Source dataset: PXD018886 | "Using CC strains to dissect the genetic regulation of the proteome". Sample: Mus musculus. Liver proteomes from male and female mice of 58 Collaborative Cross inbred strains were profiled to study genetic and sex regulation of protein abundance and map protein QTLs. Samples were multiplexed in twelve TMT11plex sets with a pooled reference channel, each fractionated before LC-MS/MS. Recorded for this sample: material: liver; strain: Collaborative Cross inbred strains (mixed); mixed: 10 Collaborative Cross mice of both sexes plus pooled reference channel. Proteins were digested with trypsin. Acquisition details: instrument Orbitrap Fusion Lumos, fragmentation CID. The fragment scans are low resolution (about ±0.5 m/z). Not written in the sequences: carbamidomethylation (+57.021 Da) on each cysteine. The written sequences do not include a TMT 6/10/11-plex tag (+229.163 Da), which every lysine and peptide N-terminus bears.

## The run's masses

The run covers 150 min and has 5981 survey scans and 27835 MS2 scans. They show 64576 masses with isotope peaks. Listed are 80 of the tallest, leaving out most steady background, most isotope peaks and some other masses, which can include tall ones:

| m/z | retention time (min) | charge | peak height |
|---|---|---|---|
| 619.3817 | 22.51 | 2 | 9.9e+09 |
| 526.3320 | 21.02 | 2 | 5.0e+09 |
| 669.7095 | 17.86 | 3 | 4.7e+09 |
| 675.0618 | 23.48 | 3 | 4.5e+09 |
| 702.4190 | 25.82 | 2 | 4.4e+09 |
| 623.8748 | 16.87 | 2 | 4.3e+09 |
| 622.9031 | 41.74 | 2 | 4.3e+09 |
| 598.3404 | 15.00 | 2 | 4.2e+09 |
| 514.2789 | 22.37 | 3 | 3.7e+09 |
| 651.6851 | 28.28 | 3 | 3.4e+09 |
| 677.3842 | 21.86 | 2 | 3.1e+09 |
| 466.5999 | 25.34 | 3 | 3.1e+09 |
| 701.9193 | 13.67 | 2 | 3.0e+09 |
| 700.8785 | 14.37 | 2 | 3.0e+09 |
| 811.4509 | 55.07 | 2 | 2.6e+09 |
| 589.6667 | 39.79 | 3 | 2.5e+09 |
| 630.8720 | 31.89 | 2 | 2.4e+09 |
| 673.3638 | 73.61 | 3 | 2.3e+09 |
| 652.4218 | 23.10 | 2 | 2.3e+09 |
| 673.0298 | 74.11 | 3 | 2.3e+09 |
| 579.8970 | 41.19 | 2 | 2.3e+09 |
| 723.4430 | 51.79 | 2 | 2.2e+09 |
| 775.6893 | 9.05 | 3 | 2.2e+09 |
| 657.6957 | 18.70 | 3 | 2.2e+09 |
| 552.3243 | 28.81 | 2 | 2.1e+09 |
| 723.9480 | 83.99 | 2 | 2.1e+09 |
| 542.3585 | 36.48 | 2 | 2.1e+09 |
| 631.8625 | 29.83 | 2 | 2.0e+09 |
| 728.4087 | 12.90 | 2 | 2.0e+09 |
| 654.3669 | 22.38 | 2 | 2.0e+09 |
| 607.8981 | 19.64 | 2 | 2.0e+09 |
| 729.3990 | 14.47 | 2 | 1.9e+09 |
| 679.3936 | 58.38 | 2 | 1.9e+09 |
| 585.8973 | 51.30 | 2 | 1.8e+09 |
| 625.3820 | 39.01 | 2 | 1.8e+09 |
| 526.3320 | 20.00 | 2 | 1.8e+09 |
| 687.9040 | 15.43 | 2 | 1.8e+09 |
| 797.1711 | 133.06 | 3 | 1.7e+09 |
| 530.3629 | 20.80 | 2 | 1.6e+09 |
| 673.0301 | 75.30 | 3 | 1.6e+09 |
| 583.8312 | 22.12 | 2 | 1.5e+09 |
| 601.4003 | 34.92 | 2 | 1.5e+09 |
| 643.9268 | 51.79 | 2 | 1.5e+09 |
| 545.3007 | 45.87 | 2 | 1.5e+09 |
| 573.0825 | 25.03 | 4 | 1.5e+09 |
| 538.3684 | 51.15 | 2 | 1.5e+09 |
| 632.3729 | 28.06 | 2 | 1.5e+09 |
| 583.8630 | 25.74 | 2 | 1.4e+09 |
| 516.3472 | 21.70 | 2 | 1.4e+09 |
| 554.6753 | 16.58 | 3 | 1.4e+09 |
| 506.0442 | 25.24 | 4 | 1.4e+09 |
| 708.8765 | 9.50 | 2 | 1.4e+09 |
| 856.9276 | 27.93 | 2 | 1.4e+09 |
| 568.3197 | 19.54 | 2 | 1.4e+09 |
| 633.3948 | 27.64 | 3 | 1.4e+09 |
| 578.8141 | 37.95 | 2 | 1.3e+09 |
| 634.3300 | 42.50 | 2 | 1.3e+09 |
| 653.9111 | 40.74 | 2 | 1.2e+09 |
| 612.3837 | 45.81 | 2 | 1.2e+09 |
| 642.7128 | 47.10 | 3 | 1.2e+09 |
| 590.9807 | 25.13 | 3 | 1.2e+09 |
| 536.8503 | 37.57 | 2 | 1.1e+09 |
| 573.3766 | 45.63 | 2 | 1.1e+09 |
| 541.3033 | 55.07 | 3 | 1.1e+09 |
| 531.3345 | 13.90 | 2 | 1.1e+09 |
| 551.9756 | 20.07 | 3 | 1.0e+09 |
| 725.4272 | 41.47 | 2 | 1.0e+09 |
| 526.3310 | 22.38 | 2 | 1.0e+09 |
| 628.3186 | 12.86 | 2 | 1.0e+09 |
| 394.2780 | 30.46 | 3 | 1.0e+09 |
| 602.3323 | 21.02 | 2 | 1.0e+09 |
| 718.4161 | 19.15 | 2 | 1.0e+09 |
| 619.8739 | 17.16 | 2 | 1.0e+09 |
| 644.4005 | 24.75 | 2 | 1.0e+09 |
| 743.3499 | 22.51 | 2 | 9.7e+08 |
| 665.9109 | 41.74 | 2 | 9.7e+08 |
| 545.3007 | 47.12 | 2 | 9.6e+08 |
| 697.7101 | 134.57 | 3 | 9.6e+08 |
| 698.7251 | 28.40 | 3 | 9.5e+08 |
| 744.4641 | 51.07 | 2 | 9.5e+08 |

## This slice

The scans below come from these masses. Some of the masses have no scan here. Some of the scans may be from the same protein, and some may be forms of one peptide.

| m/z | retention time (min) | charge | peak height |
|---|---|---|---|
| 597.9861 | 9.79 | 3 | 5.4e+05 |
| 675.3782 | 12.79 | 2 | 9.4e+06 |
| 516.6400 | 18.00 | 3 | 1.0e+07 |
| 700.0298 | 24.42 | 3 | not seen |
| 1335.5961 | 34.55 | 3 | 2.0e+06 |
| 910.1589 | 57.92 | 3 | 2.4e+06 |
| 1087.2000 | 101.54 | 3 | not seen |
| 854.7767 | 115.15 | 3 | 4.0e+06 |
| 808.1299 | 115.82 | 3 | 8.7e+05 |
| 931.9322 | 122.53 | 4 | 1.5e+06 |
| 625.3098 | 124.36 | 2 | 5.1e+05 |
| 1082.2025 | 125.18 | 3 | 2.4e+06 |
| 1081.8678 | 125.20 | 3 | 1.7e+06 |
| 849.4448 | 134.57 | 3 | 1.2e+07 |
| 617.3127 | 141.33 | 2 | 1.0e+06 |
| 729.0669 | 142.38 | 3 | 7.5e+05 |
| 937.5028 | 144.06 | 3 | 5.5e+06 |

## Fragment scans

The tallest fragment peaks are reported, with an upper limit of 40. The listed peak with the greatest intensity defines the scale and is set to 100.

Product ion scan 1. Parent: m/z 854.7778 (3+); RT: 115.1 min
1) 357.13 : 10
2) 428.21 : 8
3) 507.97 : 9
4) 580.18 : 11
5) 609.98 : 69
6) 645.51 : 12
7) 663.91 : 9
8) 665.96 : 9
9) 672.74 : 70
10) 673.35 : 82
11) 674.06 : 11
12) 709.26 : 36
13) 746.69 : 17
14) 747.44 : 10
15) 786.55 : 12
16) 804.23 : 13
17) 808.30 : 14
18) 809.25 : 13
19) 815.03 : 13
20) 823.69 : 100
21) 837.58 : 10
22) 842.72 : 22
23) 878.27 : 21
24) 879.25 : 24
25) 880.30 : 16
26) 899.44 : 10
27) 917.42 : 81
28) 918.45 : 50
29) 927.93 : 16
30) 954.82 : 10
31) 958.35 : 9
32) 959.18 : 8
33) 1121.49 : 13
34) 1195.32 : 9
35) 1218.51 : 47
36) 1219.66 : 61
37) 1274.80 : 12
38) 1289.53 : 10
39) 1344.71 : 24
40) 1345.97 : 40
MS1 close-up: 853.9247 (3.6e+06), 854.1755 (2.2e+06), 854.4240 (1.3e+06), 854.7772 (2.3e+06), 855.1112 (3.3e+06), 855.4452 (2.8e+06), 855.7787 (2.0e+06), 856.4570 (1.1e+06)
Likeliest peptide: FVGLGTLPMQAPELAVEEM(+15.99)ER
ID confidence: high
Protein: 2-amino-3-carboxymuconate-6-semialdehyde decarboxylase (Acmsd, Q8R519)
Ions assigned: 507.97 [b8++], 580.18 [y4], 609.98 [y10++], 645.51 [y11++], 663.91 [b11-H2O++], 673.35 [b11++], 709.26 [y5], 808.30 [y6], 823.69 [y14++], 842.72 [b14++], 878.27 [b15++], 879.25 [y7], 880.30 [y7 iso1], 899.44 [b7-H2O], 917.42 [b7], 918.45 [b7 iso1], 927.93 [b16++], 1121.49 [y9], 1218.51 [y10], 1289.53 [y11], 1344.71 [b11]

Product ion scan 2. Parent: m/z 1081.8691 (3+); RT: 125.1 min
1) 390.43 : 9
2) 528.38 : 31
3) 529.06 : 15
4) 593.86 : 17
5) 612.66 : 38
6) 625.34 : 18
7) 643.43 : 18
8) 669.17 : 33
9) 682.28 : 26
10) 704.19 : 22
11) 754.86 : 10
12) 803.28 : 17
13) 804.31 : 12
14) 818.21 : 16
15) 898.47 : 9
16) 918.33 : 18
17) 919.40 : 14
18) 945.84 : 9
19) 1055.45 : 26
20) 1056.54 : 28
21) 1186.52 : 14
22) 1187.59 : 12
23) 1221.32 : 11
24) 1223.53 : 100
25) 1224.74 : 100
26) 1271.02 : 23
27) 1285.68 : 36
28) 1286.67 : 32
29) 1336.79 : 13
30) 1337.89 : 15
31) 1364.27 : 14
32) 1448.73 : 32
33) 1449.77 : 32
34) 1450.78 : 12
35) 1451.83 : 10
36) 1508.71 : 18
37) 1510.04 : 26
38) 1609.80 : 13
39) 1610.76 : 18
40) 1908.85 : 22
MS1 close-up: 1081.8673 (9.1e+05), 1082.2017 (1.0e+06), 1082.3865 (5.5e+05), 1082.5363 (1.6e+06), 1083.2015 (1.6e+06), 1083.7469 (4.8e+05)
Likeliest peptide: GLGPAGPFEMVYWTGDIPAHDVWQQSR
ID confidence: high
Protein: Sphingomyelin phosphodiesterase (Smpd1, Q04519)
Ions assigned: 390.43 [b7++ or y3], 528.38 [y8++ or b9++], 593.86 [b10++ or y15-NH3+++], 612.66 [y10++], 625.34 [b5], 643.43 [b11++], 669.17 [y11++], 682.28 [b6], 704.19 [y5], 754.86 [y13++], 803.28 [y6], 818.21 [b13++], 898.47 [y15++ or a8], 918.33 [y7], 1055.45 [y8 or b9], 1186.52 [b10], 1187.59 [b10 iso1], 1221.32 [b21++], 1223.53 [y10], 1271.02 [b22++], 1285.68 [b11], 1286.67 [b11 iso1], 1336.79 [y11 or y23-H2O++], 1448.73 [b12], 1449.77 [b12 iso1], 1508.71 [y13], 1609.80 [y14]

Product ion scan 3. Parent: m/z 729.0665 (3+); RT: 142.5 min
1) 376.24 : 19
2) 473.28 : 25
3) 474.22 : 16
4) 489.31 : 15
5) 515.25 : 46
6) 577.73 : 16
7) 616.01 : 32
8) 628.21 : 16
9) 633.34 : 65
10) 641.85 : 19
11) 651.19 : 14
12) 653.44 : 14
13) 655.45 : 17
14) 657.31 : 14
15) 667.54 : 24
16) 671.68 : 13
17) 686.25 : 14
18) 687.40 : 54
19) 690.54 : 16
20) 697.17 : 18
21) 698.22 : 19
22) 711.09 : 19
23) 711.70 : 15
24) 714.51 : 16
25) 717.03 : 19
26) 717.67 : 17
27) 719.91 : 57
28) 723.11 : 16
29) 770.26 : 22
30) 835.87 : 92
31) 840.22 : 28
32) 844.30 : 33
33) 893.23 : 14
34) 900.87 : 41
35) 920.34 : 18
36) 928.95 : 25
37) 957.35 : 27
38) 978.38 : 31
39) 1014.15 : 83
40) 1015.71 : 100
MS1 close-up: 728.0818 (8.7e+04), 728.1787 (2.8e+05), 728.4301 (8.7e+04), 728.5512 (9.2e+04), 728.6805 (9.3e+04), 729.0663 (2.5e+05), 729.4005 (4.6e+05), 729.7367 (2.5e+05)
Likeliest peptide: VADLYELVQYAGNIIPR with a sodium ion in place of a proton (+21.982 Da) (unlocalised)
ID confidence: low
Protein: Vacuolar protein sorting-associated protein 35 (Vps35, Q9EQH3), if the peptide is right
Ions assigned: 515.25 [b3], 577.73 [b8++], 628.21 [b4], 641.85 [b9++], 698.22 [y12++], 714.51 [b10-H2O++], 835.87 [y14++], 844.30 [b13++], 900.87 [b14++], 928.95 [y16++]

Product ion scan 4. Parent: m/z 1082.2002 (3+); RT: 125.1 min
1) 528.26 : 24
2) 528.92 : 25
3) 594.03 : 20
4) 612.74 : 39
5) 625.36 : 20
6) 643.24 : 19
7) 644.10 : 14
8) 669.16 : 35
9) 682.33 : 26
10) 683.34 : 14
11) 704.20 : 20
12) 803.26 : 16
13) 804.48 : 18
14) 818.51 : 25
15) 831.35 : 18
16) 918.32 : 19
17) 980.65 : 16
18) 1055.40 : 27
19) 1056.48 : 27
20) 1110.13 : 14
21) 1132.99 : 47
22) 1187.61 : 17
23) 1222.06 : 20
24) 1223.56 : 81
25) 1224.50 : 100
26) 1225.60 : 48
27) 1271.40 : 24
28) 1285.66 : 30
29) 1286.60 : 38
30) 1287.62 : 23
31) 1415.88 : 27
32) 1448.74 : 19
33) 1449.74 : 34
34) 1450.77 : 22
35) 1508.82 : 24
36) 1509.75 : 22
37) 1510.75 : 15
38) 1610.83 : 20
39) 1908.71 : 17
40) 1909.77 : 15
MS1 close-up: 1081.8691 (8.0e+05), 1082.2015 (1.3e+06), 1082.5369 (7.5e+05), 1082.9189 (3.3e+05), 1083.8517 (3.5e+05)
Likeliest peptide: GLGPAGPFEMVYWTGDIPAHDVWQ(+0.98)QSR
ID confidence: very low
Runners-up: GLGPAGPFEMVYWTGDIPAHDVWQQ(+0.98)SR - very low; GLGPAGPFEMVYWTGDIPAHDVWQQSR via the M+1 peak - very low
Protein: Sphingomyelin phosphodiesterase (Smpd1, Q04519), if the peptide is right
Ions assigned (top candidate): 528.92 [y8++], 612.74 [y10++], 625.36 [b5], 669.16 [y11++], 682.33 [b6], 683.34 [b6 iso1], 804.48 [y6], 980.65 [y16++], 1055.40 [b9], 1056.48 [y8], 1224.50 [y10], 1225.60 [y10 iso1], 1285.66 [b11], 1448.74 [b12], 1610.83 [y14]

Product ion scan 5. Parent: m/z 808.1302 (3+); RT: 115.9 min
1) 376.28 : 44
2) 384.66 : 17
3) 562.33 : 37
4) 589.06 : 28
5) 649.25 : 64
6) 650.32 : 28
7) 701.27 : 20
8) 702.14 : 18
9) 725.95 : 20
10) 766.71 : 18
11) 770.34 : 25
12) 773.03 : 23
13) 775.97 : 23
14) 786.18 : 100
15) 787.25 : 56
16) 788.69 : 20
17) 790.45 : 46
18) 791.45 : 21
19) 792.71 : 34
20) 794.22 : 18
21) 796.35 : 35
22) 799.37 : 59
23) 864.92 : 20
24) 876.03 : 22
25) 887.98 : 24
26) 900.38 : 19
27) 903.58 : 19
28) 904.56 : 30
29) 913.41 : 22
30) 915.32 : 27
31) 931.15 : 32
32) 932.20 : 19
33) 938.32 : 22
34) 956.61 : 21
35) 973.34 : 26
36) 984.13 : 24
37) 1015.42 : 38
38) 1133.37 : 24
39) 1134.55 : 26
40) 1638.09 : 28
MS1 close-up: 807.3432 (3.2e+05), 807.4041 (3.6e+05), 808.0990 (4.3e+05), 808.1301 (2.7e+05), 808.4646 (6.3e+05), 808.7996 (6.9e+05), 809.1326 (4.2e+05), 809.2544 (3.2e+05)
Likeliest peptide: YGLLQVSEGLSFLHSSVK
ID confidence: fairly high
Protein: SCY1-like protein 2 (Scyl2, Q8CFE4)
Ions assigned: 376.28 [y1], 562.33 [y3], 589.06 [b9++], 649.25 [y4], 650.32 [y4 iso1], 786.18 [y5], 787.25 [y5 iso1], 864.92 [y14-H2O++], 887.98 [b14++], 903.58 [b6], 931.15 [b15++], 973.34 [b7-NH3], 1015.42 [y17++], 1133.37 [y8]

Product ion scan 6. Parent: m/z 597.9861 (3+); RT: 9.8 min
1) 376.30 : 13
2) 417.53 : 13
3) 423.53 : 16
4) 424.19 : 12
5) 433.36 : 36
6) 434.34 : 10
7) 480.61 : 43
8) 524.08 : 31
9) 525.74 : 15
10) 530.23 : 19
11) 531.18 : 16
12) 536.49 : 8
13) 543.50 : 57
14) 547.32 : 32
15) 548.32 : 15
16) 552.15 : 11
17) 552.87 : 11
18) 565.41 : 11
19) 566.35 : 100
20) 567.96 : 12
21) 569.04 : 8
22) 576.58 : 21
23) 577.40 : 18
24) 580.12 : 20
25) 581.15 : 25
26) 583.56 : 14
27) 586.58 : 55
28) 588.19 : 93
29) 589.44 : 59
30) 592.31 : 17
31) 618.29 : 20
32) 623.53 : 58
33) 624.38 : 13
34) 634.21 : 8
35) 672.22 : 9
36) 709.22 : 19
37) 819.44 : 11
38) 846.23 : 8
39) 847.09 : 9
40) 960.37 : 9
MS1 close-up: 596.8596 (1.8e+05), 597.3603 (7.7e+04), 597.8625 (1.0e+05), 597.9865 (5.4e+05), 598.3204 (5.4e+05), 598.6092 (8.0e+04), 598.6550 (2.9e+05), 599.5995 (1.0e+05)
Likeliest peptide: AENCAALSGAANGK
ID confidence: fairly high
Protein: Tetranectin (Clec3b, P43025)
Ions assigned: 376.30 [y1], 417.53 [y7++], 433.36 [y2], 434.34 [y2 iso1], 480.61 [b7++], 524.08 [b8++], 530.23 [y3-NH3], 543.50 [b9-H2O++], 547.32 [y3], 548.32 [y3 iso1], 552.15 [b9++], 588.19 [b10++], 592.31 [p-H2O+++], 618.29 [y4], 623.53 [b11++], 709.22 [b13++], 846.23 [b6]

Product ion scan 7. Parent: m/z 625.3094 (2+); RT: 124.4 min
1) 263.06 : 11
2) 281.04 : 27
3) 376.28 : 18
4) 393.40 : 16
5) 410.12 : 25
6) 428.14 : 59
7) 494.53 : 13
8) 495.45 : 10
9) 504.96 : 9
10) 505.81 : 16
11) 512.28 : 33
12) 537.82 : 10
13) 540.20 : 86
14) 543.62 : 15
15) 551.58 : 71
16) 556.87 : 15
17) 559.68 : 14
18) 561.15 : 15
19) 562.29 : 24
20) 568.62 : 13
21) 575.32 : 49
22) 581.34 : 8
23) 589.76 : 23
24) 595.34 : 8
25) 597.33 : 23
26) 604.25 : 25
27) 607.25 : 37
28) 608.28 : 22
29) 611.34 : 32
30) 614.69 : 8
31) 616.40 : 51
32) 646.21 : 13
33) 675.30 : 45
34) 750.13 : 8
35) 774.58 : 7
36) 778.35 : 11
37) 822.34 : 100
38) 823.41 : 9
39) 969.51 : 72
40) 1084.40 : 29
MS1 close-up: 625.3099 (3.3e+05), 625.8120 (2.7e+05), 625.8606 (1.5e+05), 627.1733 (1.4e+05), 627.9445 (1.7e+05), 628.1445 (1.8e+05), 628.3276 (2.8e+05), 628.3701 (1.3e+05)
Likeliest peptide: NLFAFFDM(+15.99)
ID confidence: high
Protein: Aspartate aminotransferase, mitochondrial (Got2, P05202)
Ions assigned: 263.06 [y2-H2O], 281.04 [y2], 410.12 [y3-H2O], 428.14 [y3], 575.32 [y4], 604.25 [b3], 616.40 [p-H2O++], 646.21 [y5], 675.30 [b4], 822.34 [b5], 823.41 [b5 iso1], 969.51 [b6], 1084.40 [b7]

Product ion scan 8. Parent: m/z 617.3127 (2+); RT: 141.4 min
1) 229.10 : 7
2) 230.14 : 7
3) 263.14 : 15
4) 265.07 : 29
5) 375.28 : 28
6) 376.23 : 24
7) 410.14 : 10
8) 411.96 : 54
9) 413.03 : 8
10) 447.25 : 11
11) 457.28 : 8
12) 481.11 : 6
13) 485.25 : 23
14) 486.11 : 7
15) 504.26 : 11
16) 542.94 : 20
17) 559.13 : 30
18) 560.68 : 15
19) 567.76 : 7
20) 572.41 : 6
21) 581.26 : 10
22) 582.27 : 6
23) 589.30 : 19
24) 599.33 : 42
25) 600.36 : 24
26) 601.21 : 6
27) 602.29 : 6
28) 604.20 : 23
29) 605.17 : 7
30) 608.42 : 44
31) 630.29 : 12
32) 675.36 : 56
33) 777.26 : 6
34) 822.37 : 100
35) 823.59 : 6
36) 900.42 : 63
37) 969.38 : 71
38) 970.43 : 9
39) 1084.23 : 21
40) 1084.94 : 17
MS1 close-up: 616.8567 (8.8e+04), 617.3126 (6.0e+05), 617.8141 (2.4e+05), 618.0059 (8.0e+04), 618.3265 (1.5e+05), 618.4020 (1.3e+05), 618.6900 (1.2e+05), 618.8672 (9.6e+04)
Against scan 7, the neutral mass is about 15.99 Da lighter. Recurring here: that scan's b3, b4, b5, b6 and b7. Shifted by that mass: scan 7's y2 to 265.07, y3 to 411.96, y4 to 559.13, y5 to 630.29.
Likeliest peptide: NLFAFFDM
ID confidence: high
Protein: Aspartate aminotransferase, mitochondrial (Got2, P05202)
Ions assigned: 265.07 [y2], 411.96 [y3], 413.03 [y3 iso1], 457.28 [b2], 559.13 [y4], 604.20 [b3], 605.17 [b3 iso1], 608.42 [p-H2O++], 630.29 [y5], 675.36 [b4], 777.26 [y6], 822.37 [b5], 969.38 [b6], 970.43 [b6 iso1], 1084.23 [b7]

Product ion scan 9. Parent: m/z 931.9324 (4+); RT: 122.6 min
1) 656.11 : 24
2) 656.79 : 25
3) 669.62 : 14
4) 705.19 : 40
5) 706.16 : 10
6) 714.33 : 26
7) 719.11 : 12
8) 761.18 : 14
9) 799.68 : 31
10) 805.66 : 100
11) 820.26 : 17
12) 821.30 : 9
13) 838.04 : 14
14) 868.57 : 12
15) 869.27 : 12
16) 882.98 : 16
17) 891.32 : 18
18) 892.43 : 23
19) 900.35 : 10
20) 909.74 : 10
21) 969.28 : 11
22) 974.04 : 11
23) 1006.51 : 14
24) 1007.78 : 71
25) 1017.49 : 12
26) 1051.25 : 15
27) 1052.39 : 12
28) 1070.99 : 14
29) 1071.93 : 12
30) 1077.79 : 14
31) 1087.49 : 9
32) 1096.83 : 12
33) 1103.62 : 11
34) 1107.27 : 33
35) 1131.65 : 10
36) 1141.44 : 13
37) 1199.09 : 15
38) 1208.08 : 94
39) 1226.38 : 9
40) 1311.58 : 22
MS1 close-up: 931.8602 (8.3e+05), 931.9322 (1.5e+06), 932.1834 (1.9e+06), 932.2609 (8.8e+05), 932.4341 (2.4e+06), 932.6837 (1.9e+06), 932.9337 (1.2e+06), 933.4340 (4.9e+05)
Likeliest peptide: VLFLTDLHWDHEYLEGTDPYCADPLCCR
ID confidence: fairly high
Protein: Sphingomyelin phosphodiesterase (Smpd1, Q04519)
Ions assigned: 705.19 [y5], 706.16 [y5 iso1], 805.66 [b18+++], 820.26 [y6], 821.30 [y6 iso1], 868.57 [b12++], 891.32 [y7], 1006.51 [b14++], 1007.78 [b23+++], 1051.25 [y8], 1052.39 [y8 iso1], 1070.99 [b15++], 1208.08 [b18++], 1311.58 [y10]

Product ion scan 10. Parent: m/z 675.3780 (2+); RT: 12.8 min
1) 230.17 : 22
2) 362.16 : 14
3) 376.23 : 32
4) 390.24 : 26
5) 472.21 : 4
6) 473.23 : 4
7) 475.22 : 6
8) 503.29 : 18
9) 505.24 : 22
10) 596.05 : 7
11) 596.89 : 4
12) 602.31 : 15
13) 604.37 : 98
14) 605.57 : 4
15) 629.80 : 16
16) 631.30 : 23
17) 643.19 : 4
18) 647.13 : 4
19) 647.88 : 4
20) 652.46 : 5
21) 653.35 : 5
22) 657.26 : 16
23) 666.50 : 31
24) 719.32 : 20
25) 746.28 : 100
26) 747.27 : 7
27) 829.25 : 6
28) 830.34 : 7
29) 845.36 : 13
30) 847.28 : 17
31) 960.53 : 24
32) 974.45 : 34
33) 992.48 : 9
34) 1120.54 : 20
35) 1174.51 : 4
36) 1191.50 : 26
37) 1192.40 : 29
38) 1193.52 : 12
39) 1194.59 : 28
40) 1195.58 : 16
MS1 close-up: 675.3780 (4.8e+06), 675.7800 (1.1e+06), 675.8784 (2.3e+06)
Likeliest peptide: CLQDVEK
ID confidence: high
Protein: Carboxylesterase 3B (Ces3b, Q8VCU1)
Ions assigned: 362.16 [a1], 376.23 [y1], 390.24 [b1], 475.22 [a2], 503.29 [b2], 505.24 [y2], 604.37 [y3], 605.57 [y3 iso1], 631.30 [b3], 666.50 [p-H2O++], 719.32 [y4], 746.28 [b4], 747.27 [b4 iso1], 830.34 [y5-NH3], 845.36 [b5], 847.28 [y5], 960.53 [y6], 974.45 [b6]

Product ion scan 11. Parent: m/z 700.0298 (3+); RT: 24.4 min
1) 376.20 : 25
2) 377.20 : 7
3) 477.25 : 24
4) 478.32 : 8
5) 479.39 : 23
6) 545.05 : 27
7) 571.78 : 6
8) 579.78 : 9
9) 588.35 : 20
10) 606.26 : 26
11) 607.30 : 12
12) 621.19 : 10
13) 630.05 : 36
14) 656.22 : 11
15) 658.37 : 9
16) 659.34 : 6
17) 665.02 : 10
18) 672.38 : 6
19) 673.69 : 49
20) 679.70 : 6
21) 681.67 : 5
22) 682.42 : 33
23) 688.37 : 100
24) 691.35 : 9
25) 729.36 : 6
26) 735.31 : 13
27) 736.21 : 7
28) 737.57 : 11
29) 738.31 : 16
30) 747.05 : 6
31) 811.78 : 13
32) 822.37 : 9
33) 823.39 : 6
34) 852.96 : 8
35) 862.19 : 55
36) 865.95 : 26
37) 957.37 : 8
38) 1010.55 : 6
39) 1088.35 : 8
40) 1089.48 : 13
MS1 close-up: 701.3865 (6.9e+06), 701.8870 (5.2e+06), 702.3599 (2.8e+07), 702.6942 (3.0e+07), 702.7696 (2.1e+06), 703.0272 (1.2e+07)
Likeliest peptide: SLDIGNQMSTSEETK
ID confidence: high
Protein: SCY1-like protein 2 (Scyl2, Q8CFE4)
Ions assigned: 376.20 [y1], 377.20 [y1 iso1], 477.25 [y2], 478.32 [y2 iso1], 479.39 [b7++], 545.05 [b8++ or b3], 571.78 [y8++], 588.35 [b9++ or y3-H2O], 606.26 [y3], 607.30 [y3 iso1], 630.05 [b10-H2O++], 658.37 [b4], 682.42 [b11++], 735.31 [y4], 736.21 [y4 iso1], 738.31 [b12-H2O++ or b12-NH3++], 747.05 [b12++], 811.78 [b13++], 822.37 [y5], 823.39 [y5 iso1], 852.96 [b14-H2O++], 862.19 [b14++], 957.37 [b7], 1010.55 [y7], 1088.35 [b8]

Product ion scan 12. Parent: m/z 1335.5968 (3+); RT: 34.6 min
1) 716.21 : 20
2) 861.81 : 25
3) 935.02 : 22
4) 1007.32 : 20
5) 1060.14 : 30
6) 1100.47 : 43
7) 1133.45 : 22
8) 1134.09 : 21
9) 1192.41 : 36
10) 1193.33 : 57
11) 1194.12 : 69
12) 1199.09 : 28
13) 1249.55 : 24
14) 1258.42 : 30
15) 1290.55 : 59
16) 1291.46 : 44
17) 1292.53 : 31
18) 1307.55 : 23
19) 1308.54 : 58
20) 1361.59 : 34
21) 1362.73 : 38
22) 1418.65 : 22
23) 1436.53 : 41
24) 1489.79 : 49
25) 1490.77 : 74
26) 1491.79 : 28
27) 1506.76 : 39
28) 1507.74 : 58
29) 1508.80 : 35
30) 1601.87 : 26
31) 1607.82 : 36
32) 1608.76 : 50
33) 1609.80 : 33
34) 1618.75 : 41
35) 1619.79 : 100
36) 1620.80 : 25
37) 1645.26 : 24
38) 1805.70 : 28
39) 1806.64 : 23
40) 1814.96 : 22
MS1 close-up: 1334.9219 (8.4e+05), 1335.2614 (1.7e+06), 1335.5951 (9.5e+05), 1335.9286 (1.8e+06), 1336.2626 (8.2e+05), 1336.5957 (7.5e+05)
Likeliest peptide: EDIESQETEAQEGEDDTFLTAQDGEEEEN(+0.98)EK via the M+1 peak
ID confidence: medium
Runners-up: EDIESQETEAQEGEDDTFLTAQDGEEEENEK via the M+2 peak - very low
Protein: SAFB-like transcription modulator (Sltm, Q8CH25)
Ions assigned (top candidate): 716.21 [b4], 861.81 [y13++], 935.02 [y14++], 1007.32 [y6], 1100.47 [y17++], 1193.33 [y8 or y19++], 1258.42 [y20++], 1290.55 [b9], 1291.46 [b9 iso1], 1308.54 [y9], 1361.59 [b10], 1418.65 [y10-H2O], 1436.53 [y10], 1489.79 [b11], 1507.74 [y11], 1508.80 [y11 iso1], 1608.76 [y12], 1609.80 [y12 iso1], 1618.75 [b12], 1805.70 [b30-H2O++], 1814.96 [b30++]

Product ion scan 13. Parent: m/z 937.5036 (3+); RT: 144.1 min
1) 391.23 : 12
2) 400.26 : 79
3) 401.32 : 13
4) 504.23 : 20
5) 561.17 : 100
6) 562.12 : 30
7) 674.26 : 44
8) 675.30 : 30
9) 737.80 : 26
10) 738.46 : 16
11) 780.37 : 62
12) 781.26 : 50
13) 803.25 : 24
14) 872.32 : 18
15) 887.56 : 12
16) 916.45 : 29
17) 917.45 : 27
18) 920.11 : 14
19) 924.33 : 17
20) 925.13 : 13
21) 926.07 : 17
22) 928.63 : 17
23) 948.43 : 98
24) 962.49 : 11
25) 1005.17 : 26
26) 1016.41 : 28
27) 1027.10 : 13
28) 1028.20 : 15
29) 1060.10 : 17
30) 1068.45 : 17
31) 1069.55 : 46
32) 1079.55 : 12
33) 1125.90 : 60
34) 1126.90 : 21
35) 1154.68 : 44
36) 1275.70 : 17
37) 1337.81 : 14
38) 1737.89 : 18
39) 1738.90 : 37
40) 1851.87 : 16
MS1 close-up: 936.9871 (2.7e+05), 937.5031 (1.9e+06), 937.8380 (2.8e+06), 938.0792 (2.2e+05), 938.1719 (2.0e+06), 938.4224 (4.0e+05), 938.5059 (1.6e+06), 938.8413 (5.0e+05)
Likeliest peptide: GLPPWPQLNQLEQ(+0.98)YLEIGLESR
ID confidence: low
Runners-up: GLPPWPQLN(+0.98)QLEQYLEIGLESR - very low; GLPPWPQLNQ(+0.98)LEQYLEIGLESR - very low
Protein: Carboxylesterase 3B (Ces3b, Q8VCU1)
Ions assigned (top candidate): 391.23 [y3], 400.26 [b2], 401.32 [b2 iso1], 504.23 [y4], 561.17 [y5], 562.12 [y5 iso1], 674.26 [y6], 737.80 [b11++], 780.37 [b5], 803.25 [y7], 916.45 [y8], 948.43 [b14++], 1016.41 [y17++], 1060.10 [b16-H2O++], 1069.55 [b16++], 1079.55 [y9], 1125.90 [b17++]

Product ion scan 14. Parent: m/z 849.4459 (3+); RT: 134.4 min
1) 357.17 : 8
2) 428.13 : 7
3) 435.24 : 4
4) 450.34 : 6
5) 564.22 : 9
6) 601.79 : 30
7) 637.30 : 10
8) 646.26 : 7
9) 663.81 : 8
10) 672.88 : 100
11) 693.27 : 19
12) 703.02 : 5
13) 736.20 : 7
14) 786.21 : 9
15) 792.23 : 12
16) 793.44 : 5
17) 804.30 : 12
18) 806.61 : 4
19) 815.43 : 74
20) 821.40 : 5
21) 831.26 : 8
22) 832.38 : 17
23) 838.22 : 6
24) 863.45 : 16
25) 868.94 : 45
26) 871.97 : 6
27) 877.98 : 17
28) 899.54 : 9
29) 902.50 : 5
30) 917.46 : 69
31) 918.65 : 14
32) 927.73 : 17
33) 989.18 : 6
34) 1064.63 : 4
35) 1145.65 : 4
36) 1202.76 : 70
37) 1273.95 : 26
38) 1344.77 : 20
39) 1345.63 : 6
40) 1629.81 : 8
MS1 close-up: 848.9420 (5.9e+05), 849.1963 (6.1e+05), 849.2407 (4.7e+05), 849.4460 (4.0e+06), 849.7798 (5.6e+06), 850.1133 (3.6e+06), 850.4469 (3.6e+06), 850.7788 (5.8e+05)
Compared with scan 1, the neutral mass is about 16.00 Da lighter. The peaks in common include scan 1's b7, b11, b11++, b15++ and b16++. Moved by the same mass: that scan's y4 to 564.22, y5 to 693.27, y6 to 792.23, y7 to 863.45, y10 to 1202.76.
Likeliest peptide: FVGLGTLPMQAPELAVEEMER
ID confidence: high
Protein: 2-amino-3-carboxymuconate-6-semialdehyde decarboxylase (Acmsd, Q8R519)
Ions assigned: 435.24 [y3], 564.22 [y4], 601.79 [y10++], 637.30 [y11++ or b10++], 646.26 [b4], 663.81 [b11-H2O++], 672.88 [b11++], 693.27 [y5], 786.21 [b13++], 792.23 [y6], 804.30 [b6], 806.61 [y14-H2O++], 815.43 [y14++], 863.45 [y7], 868.94 [b15-H2O++], 871.97 [y15++], 877.98 [b15++], 899.54 [b7-H2O], 917.46 [b7], 918.65 [b7 iso1], 927.73 [b16++], 1145.65 [b9], 1202.76 [y10], 1273.95 [b10 or y11], 1344.77 [b11], 1345.63 [b11 iso1], 1629.81 [y14]

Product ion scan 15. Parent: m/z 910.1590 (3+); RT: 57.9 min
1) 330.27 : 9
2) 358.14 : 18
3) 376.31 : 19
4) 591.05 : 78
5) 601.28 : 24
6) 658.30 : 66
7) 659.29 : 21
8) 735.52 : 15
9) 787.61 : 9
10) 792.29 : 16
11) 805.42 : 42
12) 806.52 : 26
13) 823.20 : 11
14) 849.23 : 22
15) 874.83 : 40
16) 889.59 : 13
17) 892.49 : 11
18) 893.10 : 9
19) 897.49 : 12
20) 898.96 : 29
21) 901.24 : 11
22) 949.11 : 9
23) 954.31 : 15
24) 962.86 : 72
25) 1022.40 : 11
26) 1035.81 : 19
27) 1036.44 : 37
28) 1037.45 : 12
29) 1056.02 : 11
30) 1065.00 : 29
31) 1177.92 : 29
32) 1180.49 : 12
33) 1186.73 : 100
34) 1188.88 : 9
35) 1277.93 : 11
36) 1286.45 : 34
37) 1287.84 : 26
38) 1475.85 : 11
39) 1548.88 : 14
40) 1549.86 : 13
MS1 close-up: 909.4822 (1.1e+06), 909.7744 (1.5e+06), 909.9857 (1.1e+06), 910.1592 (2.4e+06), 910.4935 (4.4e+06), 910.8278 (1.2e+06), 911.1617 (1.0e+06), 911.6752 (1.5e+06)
Likeliest peptide: QPQQRPTDMSALNNLFGPQK
ID confidence: fairly high
Protein: SCY1-like protein 2 (Scyl2, Q8CFE4)
Ions assigned: 358.14 [b1], 376.31 [y1], 591.05 [b8++], 601.28 [y3], 658.30 [y4], 659.29 [y4 iso1], 735.52 [b11++], 792.29 [b12++], 805.42 [y5], 806.52 [y5 iso1], 849.23 [b13++], 962.86 [b15++], 1036.44 [b16++], 1056.02 [b17-NH3++ or b17-H2O++], 1180.49 [b8], 1548.88 [y12], 1549.86 [y12 iso1]

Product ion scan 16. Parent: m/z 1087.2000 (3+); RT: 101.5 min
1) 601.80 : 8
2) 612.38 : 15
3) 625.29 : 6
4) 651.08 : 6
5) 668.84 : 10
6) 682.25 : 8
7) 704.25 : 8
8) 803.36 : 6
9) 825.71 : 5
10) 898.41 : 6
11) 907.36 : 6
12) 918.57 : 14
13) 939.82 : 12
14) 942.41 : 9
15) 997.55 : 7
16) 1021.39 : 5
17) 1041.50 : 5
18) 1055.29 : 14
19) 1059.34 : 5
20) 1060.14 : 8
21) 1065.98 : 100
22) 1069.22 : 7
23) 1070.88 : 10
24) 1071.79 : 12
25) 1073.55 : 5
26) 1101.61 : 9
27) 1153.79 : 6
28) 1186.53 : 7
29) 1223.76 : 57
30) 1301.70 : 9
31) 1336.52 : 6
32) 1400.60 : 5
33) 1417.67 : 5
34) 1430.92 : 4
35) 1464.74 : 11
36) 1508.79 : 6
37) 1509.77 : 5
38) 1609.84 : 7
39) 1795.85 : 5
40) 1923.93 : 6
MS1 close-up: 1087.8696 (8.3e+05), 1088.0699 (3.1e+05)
Against scan 2, this peptide measures about 15.99 Da heavier. The peaks in common include scan 2's y5, y6, y7, y10, y10++, y11++, y13 and y14. Shifted by that mass: scan 2's b11 to 1301.70, b12 to 1464.74.
Likeliest peptide: GLGPAGPFEM(+15.99)VYWTGDIPAHDVWQQSR
ID confidence: high
Protein: Sphingomyelin phosphodiesterase (Smpd1, Q04519)
Ions assigned: 601.80 [b10++], 612.38 [y10++], 625.29 [b5], 668.84 [y11++], 682.25 [b6], 704.25 [y5], 803.36 [y6], 898.41 [y15++], 918.57 [y7], 1055.29 [y8], 1223.76 [y10], 1301.70 [b11], 1336.52 [y11], 1430.92 [y25++], 1464.74 [b12], 1508.79 [y13], 1509.77 [y13 iso1], 1609.84 [y14], 1795.85 [y15], 1923.93 [b16]

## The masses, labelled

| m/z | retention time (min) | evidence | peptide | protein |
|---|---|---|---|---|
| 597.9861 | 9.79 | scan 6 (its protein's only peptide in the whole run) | AENCAALSGAANGK | Clec3b (rests on one peptide) |
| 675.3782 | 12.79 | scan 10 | CLQDVEK | Ces3b |
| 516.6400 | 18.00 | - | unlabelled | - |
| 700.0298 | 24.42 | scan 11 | SLDIGNQMSTSEETK | Scyl2 |
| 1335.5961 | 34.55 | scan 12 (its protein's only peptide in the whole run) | EDIESQETEAQEGEDDTFLTAQDGEEEEN(+0.98)EK via the M+1 peak (uncertain) | Sltm (rests on one peptide) |
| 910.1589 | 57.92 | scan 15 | QPQQRPTDMSALNNLFGPQK | Scyl2 |
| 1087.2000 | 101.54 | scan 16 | GLGPAGPFEM(+15.99)VYWTGDIPAHDVWQQSR | Smpd1 |
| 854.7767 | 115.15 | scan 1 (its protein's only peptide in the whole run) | FVGLGTLPMQAPELAVEEM(+15.99)ER | Acmsd (rests on one peptide) |
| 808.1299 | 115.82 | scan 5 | YGLLQVSEGLSFLHSSVK | Scyl2 |
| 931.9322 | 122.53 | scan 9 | VLFLTDLHWDHEYLEGTDPYCADPLCCR | Smpd1 |
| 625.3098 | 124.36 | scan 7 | NLFAFFDM(+15.99) | Got2 |
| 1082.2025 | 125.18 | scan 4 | GLGPAGPFEMVYWTGDIPAHDVWQ(+0.98)QSR (only a guess) | Smpd1, if the peptide is right |
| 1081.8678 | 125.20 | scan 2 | GLGPAGPFEMVYWTGDIPAHDVWQQSR | Smpd1 |
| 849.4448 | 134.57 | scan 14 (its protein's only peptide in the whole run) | FVGLGTLPMQAPELAVEEMER | Acmsd (rests on one peptide) |
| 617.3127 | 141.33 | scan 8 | NLFAFFDM | Got2 |
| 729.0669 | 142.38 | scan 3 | VADLYELVQYAGNIIPR plus a sodium ion in place of a proton (+21.982 Da), site not determined (only a guess) | Vps35, if the peptide is right |
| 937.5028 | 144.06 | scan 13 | GLPPWPQLNQLEQ(+0.98)YLEIGLESR (site uncertain) | Ces3b |

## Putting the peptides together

- Scans 2, 9 and 16: 2 peptides of Sphingomyelin phosphodiesterase (Smpd1, Q04519). These scans cover residues 199-226 and 261-287 of its 627 residues. Scan 4 may belong here too.
- Scans 5, 11 and 15: 3 peptides of SCY1-like protein 2 (Scyl2, Q8CFE4). These scans cover residues 156-173, 622-636 and 829-848 of its 930 residues.
- Scans 10 and 13: 2 peptides of Carboxylesterase 3B (Ces3b, Q8VCU1). These scans cover residues 100-106 and 513-534 of its 571 residues.